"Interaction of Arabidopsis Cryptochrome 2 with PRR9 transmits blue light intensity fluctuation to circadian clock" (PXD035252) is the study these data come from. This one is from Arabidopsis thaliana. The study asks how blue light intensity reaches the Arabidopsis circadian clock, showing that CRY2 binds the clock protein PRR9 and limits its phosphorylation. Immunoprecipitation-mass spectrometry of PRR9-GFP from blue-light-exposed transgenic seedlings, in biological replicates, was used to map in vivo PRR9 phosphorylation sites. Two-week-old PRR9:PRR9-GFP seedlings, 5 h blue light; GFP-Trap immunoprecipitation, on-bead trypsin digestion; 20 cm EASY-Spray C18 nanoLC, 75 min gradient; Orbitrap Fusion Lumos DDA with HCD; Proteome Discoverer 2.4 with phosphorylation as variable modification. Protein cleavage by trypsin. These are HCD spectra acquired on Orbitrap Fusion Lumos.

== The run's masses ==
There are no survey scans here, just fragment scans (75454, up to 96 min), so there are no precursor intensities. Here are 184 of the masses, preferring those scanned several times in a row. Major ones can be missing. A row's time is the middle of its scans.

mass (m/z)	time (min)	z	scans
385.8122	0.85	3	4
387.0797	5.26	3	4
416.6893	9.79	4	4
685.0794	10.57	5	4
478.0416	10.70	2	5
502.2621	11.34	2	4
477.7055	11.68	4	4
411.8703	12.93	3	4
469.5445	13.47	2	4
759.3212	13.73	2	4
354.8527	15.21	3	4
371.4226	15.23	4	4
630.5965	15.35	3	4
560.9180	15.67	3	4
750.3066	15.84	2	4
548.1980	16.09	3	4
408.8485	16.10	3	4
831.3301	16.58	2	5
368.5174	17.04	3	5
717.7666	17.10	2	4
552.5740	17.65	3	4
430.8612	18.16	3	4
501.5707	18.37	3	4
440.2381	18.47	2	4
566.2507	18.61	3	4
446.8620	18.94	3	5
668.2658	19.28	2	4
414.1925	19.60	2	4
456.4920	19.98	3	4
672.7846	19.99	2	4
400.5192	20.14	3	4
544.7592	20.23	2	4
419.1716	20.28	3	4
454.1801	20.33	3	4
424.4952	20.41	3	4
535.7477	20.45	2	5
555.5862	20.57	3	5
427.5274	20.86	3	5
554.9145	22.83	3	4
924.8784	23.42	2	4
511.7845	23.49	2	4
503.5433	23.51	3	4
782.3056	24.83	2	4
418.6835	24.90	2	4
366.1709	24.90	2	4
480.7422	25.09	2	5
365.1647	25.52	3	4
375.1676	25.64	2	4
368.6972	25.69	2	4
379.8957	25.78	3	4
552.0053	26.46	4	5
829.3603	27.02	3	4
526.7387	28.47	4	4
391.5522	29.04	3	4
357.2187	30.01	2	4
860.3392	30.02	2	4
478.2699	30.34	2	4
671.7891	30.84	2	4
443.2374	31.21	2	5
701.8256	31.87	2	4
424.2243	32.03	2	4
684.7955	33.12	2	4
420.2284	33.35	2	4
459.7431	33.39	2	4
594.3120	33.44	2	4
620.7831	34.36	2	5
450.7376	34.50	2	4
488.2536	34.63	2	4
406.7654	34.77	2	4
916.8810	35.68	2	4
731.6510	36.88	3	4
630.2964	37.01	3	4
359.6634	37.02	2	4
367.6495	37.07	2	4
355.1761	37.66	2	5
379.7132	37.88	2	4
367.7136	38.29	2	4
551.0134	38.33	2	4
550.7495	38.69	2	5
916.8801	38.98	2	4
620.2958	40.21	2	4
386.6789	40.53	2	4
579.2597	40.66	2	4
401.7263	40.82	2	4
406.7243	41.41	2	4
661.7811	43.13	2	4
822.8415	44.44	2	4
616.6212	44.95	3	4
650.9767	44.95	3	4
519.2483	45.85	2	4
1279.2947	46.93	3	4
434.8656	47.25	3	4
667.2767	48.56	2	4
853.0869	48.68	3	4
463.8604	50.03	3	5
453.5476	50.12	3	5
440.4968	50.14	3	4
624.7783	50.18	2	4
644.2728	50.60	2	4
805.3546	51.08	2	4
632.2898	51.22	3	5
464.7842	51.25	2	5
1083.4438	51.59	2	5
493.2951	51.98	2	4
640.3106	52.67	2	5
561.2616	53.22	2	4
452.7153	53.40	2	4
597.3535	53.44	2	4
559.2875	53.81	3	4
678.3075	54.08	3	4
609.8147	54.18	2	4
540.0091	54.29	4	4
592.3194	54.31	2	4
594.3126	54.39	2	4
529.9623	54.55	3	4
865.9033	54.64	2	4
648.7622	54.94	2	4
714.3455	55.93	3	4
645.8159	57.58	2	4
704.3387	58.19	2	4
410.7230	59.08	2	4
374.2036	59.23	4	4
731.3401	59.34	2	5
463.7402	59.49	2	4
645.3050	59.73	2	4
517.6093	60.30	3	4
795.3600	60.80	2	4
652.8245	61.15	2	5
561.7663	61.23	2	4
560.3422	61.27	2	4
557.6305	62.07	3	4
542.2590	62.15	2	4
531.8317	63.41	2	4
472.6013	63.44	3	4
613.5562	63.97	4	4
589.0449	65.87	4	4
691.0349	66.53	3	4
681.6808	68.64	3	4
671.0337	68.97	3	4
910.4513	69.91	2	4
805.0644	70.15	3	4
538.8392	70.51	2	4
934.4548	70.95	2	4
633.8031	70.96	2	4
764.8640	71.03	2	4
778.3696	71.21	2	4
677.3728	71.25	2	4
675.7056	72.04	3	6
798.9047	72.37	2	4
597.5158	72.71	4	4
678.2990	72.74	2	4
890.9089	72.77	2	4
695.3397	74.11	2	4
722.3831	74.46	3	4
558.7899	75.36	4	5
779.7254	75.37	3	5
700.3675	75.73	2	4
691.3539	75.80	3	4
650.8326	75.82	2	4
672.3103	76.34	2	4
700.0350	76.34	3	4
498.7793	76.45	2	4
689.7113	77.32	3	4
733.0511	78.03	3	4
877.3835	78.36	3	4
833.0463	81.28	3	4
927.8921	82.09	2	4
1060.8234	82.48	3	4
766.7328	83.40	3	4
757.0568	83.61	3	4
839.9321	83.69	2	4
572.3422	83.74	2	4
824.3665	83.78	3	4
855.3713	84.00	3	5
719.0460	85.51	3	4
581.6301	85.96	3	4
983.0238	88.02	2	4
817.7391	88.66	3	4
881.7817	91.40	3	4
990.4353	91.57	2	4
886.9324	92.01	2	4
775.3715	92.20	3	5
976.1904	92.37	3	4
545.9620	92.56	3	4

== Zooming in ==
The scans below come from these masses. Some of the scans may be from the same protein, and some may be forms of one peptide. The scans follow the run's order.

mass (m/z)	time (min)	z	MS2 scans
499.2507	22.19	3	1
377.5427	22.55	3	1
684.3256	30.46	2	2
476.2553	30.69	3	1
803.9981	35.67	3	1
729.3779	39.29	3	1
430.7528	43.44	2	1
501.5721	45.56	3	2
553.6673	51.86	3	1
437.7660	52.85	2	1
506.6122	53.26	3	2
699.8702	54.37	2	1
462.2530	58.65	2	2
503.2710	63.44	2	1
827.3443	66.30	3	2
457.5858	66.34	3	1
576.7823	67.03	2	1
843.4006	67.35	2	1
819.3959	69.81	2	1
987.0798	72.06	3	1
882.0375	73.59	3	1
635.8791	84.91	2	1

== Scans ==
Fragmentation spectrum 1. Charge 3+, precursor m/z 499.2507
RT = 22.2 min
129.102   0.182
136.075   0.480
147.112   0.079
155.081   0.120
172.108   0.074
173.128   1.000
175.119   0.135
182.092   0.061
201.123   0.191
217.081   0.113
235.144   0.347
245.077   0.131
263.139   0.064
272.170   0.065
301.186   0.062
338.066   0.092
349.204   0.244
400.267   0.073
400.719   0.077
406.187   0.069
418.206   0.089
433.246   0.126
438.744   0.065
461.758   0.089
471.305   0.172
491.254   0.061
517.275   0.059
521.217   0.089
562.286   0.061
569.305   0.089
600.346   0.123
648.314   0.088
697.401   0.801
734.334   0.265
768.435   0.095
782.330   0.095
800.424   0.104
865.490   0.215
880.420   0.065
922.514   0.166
Best match: TVDEEGPAPEAPRK, 99%
Protein: ABC transporter F family member 4 (ABCF4, Q9M1H3)
Matched peaks:
mz,ion
147.112,y1
400.267,y3
471.305,y4
600.346,y5
697.401,y6
349.204,y6++
768.435,y7
865.490,y8
433.246,y8++
922.514,y9
461.758,y9++
648.314,y12++
201.123,b2
129.102,y1-H2O
517.275,y10-H2O++
173.128,a2
155.081,internal-GP
217.081,internal-DE-CO
245.077,internal-DE

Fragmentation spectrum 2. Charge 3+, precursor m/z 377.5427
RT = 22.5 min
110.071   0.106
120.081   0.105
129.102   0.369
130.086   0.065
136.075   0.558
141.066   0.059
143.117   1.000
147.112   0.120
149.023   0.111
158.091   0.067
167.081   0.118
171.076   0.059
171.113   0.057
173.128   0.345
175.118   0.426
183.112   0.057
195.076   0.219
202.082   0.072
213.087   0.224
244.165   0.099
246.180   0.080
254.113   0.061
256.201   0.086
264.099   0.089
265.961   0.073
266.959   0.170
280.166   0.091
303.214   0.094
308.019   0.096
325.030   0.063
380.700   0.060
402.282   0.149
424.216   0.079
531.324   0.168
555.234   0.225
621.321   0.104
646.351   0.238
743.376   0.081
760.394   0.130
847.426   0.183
Best match: unknown

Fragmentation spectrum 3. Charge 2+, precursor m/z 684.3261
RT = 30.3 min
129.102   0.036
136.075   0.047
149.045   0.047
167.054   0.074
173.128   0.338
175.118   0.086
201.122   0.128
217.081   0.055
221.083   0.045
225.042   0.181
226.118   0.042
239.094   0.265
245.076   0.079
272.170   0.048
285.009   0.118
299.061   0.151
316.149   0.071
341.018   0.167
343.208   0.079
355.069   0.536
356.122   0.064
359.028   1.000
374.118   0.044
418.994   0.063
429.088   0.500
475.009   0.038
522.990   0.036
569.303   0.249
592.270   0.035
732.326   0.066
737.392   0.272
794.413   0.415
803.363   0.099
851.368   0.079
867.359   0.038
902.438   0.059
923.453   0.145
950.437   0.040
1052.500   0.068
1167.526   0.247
Relative to scan 1, this peptide measures about 128.09 Da lighter. The peaks in common include that scan's b2. Shifted by that mass: scan 1's y3 to 272.170 (y2 here), y4 to 343.208 (y3 here), y6 to 569.303 (y5 here), y8 to 737.392 (y7 here), y9 to 794.413 (y8 here).
Best match: TVDEEGPAPEAPR, 99%
Protein: ABC transporter F family member 4 (ABCF4, Q9M1H3)
Matched peaks:
mz,ion
175.118,y1
272.170,y2
343.208,y3
569.303,y5
737.392,y7
794.413,y8
923.453,y9
1052.500,y10
1167.526,y11
201.122,b2
316.149,b3
173.128,a2
226.118,internal-GPA
374.118,internal-DEE

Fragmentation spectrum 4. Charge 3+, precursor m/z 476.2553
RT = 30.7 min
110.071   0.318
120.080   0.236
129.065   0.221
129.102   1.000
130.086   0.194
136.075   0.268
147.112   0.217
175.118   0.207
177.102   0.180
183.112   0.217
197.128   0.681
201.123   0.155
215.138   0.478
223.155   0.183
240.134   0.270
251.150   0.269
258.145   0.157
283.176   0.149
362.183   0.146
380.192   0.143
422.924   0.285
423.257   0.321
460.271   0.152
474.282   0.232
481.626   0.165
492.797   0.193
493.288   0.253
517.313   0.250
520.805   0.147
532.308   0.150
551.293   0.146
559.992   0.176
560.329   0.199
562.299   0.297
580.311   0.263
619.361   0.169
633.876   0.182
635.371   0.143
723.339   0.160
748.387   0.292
Best match: HLEISVTDKEQK, 99%
Protein: ABC transporter F family member 4 (ABCF4, Q9M1H3)
Matched peaks:
mz,ion
147.112,y1
532.308,y4
748.387,y6
251.150,b2
380.192,b3
580.311,b5
129.102,y1-H2O
130.086,y1-NH3
258.145,y2-NH3
362.183,b3-H2O
562.299,b5-H2O
223.155,a2
110.071,Imm-H

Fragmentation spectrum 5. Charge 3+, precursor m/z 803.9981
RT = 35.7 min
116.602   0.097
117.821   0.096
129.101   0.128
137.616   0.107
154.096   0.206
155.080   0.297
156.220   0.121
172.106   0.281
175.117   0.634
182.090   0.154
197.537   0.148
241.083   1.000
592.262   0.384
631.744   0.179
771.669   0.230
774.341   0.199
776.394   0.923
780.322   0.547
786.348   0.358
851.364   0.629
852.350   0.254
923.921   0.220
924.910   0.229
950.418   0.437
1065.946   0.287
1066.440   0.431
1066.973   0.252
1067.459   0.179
Best match: no confident match

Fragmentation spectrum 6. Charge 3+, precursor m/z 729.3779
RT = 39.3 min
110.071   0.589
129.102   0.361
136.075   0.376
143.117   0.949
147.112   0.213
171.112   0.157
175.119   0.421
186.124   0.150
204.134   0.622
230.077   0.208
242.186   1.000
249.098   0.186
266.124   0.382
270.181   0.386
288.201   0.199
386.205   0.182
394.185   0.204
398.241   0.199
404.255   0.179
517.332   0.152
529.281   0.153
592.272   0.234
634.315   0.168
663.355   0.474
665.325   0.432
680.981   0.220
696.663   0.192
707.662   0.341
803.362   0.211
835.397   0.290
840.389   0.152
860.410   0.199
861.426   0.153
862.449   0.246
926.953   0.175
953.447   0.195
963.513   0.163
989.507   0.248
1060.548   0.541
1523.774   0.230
Best match: (+57.02)-LVQHQPTQHPTSEELSIGK, 90%
Protein: Small COPII coat GTPase SAR1A (SAR1A, O04834) (or a close relative)
Matched peaks:
mz,ion
147.112,y1
204.134,y2
517.332,y5
862.449,y8
1060.548,y10
1523.774,y14
171.112,b1
270.181,b2
398.241,b3
663.355,b5
989.507,b8
835.397,b14++
129.102,y1-H2O
186.124,y2-H2O
143.117,a1
242.186,a2
266.124,internal-QH
394.185,internal-QHQ
110.071,Imm-H

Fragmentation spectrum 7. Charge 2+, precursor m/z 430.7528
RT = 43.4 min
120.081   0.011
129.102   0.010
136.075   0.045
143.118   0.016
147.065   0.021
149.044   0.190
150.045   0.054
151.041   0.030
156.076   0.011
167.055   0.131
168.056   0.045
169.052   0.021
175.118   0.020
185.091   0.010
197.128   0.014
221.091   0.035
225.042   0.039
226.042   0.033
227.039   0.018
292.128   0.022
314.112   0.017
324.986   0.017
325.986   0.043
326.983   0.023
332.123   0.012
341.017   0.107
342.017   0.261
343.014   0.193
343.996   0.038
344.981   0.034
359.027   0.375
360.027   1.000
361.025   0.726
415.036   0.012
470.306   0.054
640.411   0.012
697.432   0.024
Best match: YGAVPVVR, 90%
Protein: Starch synthase 3, chloroplastic/amyloplastic (SS3, F4IAG2)
Matched peaks:
mz,ion
175.118,y1
470.306,y4
640.411,y6
697.432,y7
221.091,b2
292.128,b3
136.075,Imm-Y

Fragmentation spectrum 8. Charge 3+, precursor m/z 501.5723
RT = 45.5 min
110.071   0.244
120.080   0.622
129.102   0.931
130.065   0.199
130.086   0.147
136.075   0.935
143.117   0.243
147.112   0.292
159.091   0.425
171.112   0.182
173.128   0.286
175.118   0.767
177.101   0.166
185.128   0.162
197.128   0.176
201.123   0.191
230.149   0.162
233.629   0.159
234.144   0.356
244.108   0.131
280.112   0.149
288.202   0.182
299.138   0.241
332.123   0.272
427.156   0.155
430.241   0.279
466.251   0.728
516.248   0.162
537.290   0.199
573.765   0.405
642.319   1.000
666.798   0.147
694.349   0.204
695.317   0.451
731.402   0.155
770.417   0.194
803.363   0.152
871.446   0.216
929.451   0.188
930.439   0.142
Best match: LGWDC(+57.02)TKPDGTPR, 99%
Protein: GDP-L-fucose synthase 1 (GER1, O49213)
Matched peaks:
mz,ion
175.118,y1
430.241,y4
642.319,y6
770.417,y7
871.446,y8
516.248,y9++
573.765,y10++
666.798,y11++
695.317,y12++
171.112,b2
143.117,a2
159.091,Imm-W

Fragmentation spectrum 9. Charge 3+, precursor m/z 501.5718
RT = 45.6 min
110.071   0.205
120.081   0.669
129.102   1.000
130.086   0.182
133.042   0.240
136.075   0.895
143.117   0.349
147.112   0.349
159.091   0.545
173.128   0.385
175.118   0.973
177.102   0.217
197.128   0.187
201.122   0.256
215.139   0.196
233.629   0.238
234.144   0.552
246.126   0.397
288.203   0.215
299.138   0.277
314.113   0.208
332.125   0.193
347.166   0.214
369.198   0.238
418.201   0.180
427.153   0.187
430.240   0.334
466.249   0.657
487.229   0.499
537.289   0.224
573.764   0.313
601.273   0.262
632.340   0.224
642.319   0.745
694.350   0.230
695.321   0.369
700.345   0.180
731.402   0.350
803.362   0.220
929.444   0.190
Same precursor as scan 8 and at about the same time. Recurring here: that scan's y1, y4, y6 and y10++.
Best match: LGWDC(+57.02)TKPDGTPR, 90%
Protein: GDP-L-fucose synthase 1 (GER1, O49213)
Matched peaks:
mz,ion
175.118,y1
430.240,y4
642.319,y6
573.764,y10++
143.117,a2
487.229,internal-C(+57.02)TKP
133.042,Imm-C(cam)
159.091,Imm-W

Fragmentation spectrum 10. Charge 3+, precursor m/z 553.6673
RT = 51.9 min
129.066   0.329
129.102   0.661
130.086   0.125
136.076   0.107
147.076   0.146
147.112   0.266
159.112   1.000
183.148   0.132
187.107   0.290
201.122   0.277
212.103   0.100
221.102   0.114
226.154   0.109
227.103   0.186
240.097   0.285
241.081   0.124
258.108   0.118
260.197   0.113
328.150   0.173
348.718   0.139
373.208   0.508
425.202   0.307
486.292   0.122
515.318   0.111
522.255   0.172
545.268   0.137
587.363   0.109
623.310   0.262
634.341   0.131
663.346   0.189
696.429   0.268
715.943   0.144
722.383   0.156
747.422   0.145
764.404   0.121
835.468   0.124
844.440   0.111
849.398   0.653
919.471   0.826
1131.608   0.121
Best match: DLKEHVIKPIIPEK, 99%
Protein: S-adenosylmethionine synthase 2 (SAM2, P17562)
Matched peaks:
mz,ion
147.112,y1
373.208,y3
187.107,y3++
486.292,y4
696.429,y6
348.718,y6++
715.943,y12++
623.310,b5
722.383,b6
835.468,b7
129.102,y1-H2O
130.086,y1-NH3
201.122,a2

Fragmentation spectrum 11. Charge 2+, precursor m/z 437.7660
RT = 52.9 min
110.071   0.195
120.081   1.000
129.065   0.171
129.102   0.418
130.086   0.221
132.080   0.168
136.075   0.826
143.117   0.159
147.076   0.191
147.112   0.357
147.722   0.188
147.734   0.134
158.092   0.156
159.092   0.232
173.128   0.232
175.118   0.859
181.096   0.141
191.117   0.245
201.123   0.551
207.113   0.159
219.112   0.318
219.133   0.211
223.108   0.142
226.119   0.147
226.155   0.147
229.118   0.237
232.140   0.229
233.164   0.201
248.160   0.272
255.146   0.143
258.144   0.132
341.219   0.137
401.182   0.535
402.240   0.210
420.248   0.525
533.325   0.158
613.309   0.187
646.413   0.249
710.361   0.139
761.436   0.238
Best match: IDLITATK, 99%
Protein: COP1-interacting protein 7 (CIP7, O80386)
Matched peaks:
mz,ion
147.112,y1
248.160,y2
420.248,y4
533.325,y5
646.413,y6
761.436,y7
229.118,b2
129.102,y1-H2O
130.086,y1-NH3
201.123,a2

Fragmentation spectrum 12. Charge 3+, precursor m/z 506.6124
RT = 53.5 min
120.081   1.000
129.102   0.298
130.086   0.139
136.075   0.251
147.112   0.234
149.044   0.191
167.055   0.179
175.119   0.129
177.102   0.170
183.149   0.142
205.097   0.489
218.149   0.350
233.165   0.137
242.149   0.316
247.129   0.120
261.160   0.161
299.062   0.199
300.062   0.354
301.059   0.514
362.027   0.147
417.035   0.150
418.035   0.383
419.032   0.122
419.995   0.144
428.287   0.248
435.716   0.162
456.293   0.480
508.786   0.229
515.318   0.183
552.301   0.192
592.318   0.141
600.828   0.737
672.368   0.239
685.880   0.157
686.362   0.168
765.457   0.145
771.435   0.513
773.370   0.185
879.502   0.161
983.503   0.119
Best match: FGLPSHNHLSPIAK, 99%
Protein: ABC transporter F family member 4 (ABCF4, Q9M1H3)
Matched peaks:
mz,ion
147.112,y1
218.149,y2
428.287,y4
515.318,y5
765.457,y7
879.502,y8
508.786,y9++
552.301,y10++
600.828,y11++
685.880,y13++
205.097,b2
686.362,b13++
129.102,y1-H2O
130.086,y1-NH3
592.318,y11-NH3++
177.102,a2
120.081,Imm-F

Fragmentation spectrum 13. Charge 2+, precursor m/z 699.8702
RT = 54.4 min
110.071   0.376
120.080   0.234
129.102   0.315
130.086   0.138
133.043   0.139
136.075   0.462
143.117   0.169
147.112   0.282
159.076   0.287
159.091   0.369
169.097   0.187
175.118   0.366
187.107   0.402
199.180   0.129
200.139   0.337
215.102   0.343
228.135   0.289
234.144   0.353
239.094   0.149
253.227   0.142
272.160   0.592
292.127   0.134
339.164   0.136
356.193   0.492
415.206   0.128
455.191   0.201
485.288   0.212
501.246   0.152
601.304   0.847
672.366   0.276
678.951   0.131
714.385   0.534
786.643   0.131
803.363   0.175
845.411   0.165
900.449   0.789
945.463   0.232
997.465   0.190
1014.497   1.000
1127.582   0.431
Best match: SAILNGELPQNSR, 99%
Protein: DEAD-box ATP-dependent RNA helicase 16 (RH16, Q9SW44)
Matched peaks:
mz,ion
175.118,y1
601.304,y5
714.385,y6
900.449,y8
1014.497,y9
1127.582,y10
159.076,b2
272.160,b3
997.465,y9-NH3
200.139,internal-LN-CO
228.135,internal-LN

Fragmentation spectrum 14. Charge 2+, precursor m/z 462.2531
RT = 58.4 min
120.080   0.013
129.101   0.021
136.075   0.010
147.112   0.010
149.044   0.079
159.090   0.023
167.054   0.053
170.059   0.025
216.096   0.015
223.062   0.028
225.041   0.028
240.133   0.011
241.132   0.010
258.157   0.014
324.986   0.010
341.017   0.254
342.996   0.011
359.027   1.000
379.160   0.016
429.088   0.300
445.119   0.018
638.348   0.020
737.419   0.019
Best match: WVSQYIK, 90%
Protein: Small COPII coat GTPase SAR1A (SAR1A, O04834)
Matched peaks:
mz,ion
147.112,y1
638.348,y5
737.419,y6
129.101,y1-H2O
258.157,a2
136.075,Imm-Y
159.090,Imm-W

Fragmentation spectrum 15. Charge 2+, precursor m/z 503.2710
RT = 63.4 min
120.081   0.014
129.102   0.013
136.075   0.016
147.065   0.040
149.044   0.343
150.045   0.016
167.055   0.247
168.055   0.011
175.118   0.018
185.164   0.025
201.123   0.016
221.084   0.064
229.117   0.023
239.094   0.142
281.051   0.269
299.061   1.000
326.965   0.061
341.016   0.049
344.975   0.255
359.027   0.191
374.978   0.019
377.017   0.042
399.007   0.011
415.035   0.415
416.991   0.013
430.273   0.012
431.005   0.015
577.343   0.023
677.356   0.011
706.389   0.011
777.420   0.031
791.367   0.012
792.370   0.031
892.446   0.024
Best match: LDAEFGVVR, 90%
Protein: DEAD-box ATP-dependent RNA helicase 16 (RH16, Q9SW44)
Matched peaks:
mz,ion
175.118,y1
430.273,y4
577.343,y5
706.389,y6
777.420,y7
892.446,y8
229.117,b2
201.123,a2
120.081,Imm-F

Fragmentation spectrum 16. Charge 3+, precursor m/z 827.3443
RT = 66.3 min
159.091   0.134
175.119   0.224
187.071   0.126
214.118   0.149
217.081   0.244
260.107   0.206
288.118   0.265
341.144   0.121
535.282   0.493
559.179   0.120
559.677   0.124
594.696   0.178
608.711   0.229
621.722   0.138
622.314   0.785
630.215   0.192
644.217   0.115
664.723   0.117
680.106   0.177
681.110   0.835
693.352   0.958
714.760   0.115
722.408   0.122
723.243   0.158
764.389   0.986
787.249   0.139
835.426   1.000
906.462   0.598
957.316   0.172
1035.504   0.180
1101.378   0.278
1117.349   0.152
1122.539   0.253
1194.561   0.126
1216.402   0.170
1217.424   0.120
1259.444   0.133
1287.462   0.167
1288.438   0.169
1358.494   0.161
Best match: VC(+57.02)C(+57.02)DDHGWADAASEAAAASGTTTR, 99%
Protein: Gamma-tubulin complex component 3 (GCP3, Q9FG37)
Matched peaks:
mz,ion
175.119,y1
535.282,y5
622.314,y6
693.352,y7
764.389,y8
835.426,y9
906.462,y10
1035.504,y11
1122.539,y12
260.107,b2
787.249,b6
1101.378,b9
1216.402,b10
608.711,b10++
1287.462,b11
1358.494,b12
187.071,internal-AD
214.118,internal-AAA
217.081,internal-SE
288.118,internal-ASE
159.091,Imm-W

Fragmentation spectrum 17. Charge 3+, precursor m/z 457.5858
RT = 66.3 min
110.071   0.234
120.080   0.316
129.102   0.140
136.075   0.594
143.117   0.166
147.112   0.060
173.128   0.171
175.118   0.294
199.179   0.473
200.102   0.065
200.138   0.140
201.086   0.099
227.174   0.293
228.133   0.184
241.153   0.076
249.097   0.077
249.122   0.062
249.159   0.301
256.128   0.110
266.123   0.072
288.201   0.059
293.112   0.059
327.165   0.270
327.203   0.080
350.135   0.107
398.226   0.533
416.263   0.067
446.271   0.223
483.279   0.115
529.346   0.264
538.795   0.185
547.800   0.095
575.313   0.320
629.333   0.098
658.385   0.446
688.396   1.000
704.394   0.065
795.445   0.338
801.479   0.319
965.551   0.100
Best match: LYEGIHELQIR, 99%
Protein: Gamma-tubulin complex component 3 (GCP3, Q9FG37)
Matched peaks:
mz,ion
175.118,y1
288.201,y2
416.263,y3
529.346,y4
658.385,y5
795.445,y6
398.226,y6++
965.551,y8
483.279,y8++
547.800,y9++
629.333,y10++
538.795,y9-H2O++
249.159,a2
293.112,internal-YE
350.135,internal-YEG
110.071,Imm-H
136.075,Imm-Y

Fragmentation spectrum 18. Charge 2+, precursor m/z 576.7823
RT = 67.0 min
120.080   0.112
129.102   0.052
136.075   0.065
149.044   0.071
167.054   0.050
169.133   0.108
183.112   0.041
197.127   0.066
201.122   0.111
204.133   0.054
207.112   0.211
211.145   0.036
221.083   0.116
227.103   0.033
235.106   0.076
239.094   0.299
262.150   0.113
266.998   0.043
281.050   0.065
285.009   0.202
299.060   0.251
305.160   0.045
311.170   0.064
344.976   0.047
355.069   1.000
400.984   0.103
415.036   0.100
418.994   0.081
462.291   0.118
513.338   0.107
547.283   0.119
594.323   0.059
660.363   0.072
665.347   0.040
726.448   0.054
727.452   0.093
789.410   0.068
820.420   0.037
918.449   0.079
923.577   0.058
Best match: SFEELGLDSR, 99%
Protein: DEAD-box ATP-dependent RNA helicase 16 (RH16, Q9SW44)
Matched peaks:
mz,ion
262.150,y2
547.283,y5
660.363,y6
789.410,y7
918.449,y8
235.106,b2
207.112,a2
120.080,Imm-F

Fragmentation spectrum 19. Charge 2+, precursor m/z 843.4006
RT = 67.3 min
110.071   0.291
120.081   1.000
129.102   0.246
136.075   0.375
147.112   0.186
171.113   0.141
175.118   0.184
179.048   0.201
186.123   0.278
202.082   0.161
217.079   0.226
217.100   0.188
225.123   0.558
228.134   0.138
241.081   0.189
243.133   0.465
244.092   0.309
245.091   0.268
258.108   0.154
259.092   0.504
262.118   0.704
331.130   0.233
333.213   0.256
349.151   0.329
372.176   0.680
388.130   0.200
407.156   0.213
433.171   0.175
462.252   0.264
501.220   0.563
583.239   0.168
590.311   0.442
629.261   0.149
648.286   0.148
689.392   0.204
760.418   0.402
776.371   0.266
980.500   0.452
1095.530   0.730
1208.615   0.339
Best match: FNSEIDGYAVQESVK, 99%
Protein: Gamma-tubulin complex component 3 (GCP3, Q9FG37)
Matched peaks:
mz,ion
147.112,y1
333.213,y3
462.252,y4
590.311,y5
689.392,y6
760.418,y7
980.500,y9
1095.530,y10
1208.615,y11
262.118,b2
349.151,b3
129.102,y1-H2O
245.091,b2-NH3
171.113,internal-AV
202.082,internal-NS
217.079,internal-SE
225.123,internal-EI-H2O
228.134,internal-VQ
243.133,internal-EI
258.108,internal-QE
407.156,internal-DGYA
120.081,Imm-F
136.075,Imm-Y

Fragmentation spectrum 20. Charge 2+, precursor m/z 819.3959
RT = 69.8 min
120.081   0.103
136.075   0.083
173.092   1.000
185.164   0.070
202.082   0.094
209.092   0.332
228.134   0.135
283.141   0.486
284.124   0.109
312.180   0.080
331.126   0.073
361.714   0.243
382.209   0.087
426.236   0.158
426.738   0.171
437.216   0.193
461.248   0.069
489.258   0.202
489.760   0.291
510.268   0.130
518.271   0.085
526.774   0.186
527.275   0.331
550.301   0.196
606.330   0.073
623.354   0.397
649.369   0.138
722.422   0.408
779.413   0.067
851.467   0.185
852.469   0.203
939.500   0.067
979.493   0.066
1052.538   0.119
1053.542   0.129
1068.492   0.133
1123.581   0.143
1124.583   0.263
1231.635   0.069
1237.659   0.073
Best match: GSFDSSGNDELLIQR, 60%
Protein: Rho GTPase-activating protein 6 (ROPGAP6, Q9FMP8), if the peptide is right
Matched peaks:
mz,ion
1231.635,y11
120.081,Imm-F

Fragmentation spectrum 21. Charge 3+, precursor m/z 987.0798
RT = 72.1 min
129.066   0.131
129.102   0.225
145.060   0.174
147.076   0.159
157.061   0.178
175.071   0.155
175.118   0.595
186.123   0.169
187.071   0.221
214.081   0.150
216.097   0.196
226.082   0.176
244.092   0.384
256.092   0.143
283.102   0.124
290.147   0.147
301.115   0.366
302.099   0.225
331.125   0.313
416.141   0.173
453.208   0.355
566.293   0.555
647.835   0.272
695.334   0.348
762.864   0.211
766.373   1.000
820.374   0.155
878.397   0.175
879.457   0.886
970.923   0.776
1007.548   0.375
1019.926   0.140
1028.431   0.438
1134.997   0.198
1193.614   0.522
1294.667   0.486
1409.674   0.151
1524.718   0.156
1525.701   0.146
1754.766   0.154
Best match: SSSGADGENVDGEDDDDTGEKLAELYDR, 99%
Protein: ABC transporter F family member 4 (ABCF4, Q9M1H3)
Matched peaks:
mz,ion
175.118,y1
290.147,y2
453.208,y3
566.293,y4
695.334,y5
766.373,y6
879.457,y7
1007.548,y8
1193.614,y10
1294.667,y11
647.835,y11++
1409.674,y12
1524.718,y13
762.864,y13++
820.374,y14++
1754.766,y15
970.923,y17++
1028.431,y18++
1134.997,y20++
175.071,b2
1019.926,y18-NH3++
157.061,b2-H2O
244.092,b3-H2O
301.115,b4-H2O
147.076,a2
129.066,internal-GA
145.060,internal-SG
187.071,internal-AD
216.097,internal-SGA
302.099,internal-DGE
331.125,internal-SGAD
416.141,internal-DGEN

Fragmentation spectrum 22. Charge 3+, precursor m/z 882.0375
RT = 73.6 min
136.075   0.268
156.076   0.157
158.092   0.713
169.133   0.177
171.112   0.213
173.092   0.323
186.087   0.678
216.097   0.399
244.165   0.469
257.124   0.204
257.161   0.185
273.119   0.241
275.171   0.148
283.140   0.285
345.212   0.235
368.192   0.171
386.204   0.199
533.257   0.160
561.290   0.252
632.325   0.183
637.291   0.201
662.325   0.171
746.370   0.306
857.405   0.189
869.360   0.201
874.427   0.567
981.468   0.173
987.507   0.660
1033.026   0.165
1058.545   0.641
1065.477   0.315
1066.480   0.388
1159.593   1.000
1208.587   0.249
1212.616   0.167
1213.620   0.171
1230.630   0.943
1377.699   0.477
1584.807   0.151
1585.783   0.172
Best match: unassigned
Some peaks fit a peptide that may have been co-isolated: LGSQFATAIQNASETPK [z=2] - b2 171.112, y2 244.165, y3 345.212, b4 386.204, y5 561.290, y6 632.325, y7 746.370, y8 874.427, y9 987.507, y10 1058.545, y11 1159.593, y12 1230.630, y13 1377.699

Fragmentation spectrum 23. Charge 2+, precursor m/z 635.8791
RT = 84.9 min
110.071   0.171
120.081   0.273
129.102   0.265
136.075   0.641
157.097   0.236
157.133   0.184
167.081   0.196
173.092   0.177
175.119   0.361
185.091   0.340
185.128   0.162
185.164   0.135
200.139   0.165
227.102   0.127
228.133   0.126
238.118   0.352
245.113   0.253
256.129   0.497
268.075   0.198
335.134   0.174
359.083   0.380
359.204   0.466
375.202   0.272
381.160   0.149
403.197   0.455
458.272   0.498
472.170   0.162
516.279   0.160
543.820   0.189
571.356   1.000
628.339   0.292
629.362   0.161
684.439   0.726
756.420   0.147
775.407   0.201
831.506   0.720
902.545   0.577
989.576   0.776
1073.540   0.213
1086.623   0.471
Best match: LAPSAFILVPSR, 99%
Protein: DEAD-box ATP-dependent RNA helicase 16 (RH16, Q9SW44)
Matched peaks:
mz,ion
175.119,y1
359.204,y3
458.272,y4
571.356,y5
684.439,y6
831.506,y7
902.545,y8
989.576,y9
1086.623,y10
543.820,y10++
185.128,b2
157.133,a2
157.097,internal-PS-CO
167.081,internal-PS-H2O
185.091,internal-PS
238.118,internal-APS-H2O
256.129,internal-APS
403.197,internal-PSAF
516.279,internal-PSAFI
629.362,internal-PSAFIL
120.081,Imm-F

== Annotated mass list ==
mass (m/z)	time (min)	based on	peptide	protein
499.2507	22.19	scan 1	TVDEEGPAPEAPRK	ABCF4
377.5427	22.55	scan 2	unknown	-
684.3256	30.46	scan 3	TVDEEGPAPEAPR	ABCF4
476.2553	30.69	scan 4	HLEISVTDKEQK	ABCF4
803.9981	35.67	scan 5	unknown	-
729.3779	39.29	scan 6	(+57.02)-LVQHQPTQHPTSEELSIGK	SAR1A (or a close relative)
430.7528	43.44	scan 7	YGAVPVVR	SS3
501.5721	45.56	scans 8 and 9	LGWDC(+57.02)TKPDGTPR	GER1
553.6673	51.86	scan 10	DLKEHVIKPIIPEK	SAM2
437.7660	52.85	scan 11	IDLITATK	CIP7
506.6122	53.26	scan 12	FGLPSHNHLSPIAK	ABCF4
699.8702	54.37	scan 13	SAILNGELPQNSR	RH16
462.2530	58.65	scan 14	WVSQYIK	SAR1A
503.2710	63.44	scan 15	LDAEFGVVR	RH16
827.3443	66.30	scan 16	VC(+57.02)C(+57.02)DDHGWADAASEAAAASGTTTR	GCP3
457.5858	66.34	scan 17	LYEGIHELQIR	GCP3
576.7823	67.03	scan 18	SFEELGLDSR	RH16
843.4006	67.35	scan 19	FNSEIDGYAVQESVK	GCP3
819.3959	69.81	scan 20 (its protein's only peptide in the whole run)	GSFDSSGNDELLIQR (uncertain)	ROPGAP6, if the peptide is right (rests on one peptide)
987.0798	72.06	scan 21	SSSGADGENVDGEDDDDTGEKLAELYDR	ABCF4
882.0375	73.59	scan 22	unknown	-
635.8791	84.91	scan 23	LAPSAFILVPSR	RH16

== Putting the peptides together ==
- Scans 1, 3, 4, 12 and 21: 5 peptides of ABC transporter F family member 4 (ABCF4, Q9M1H3). These scans cover residues 100-111, 259-286, 462-475 and 606-619 of its 723 residues.
- Scans 6 and 14: 2 peptides of Small COPII coat GTPase SAR1A (SAR1A, O04834). These scans cover residues 45-63 and 187-193 of its 193 residues. 1 of the peptides could also come from a close relative.
- Scans 13, 15, 18 and 23: 4 peptides of DEAD-box ATP-dependent RNA helicase 16 (RH16, Q9SW44). These scans cover residues 47-56, 119-130, 328-340 and 390-398 of its 626 residues.
- Scans 16, 17 and 19: 3 peptides of Gamma-tubulin complex component 3 (GCP3, Q9FG37). These scans cover residues 207-221, 437-460 and 742-752 of its 838 residues.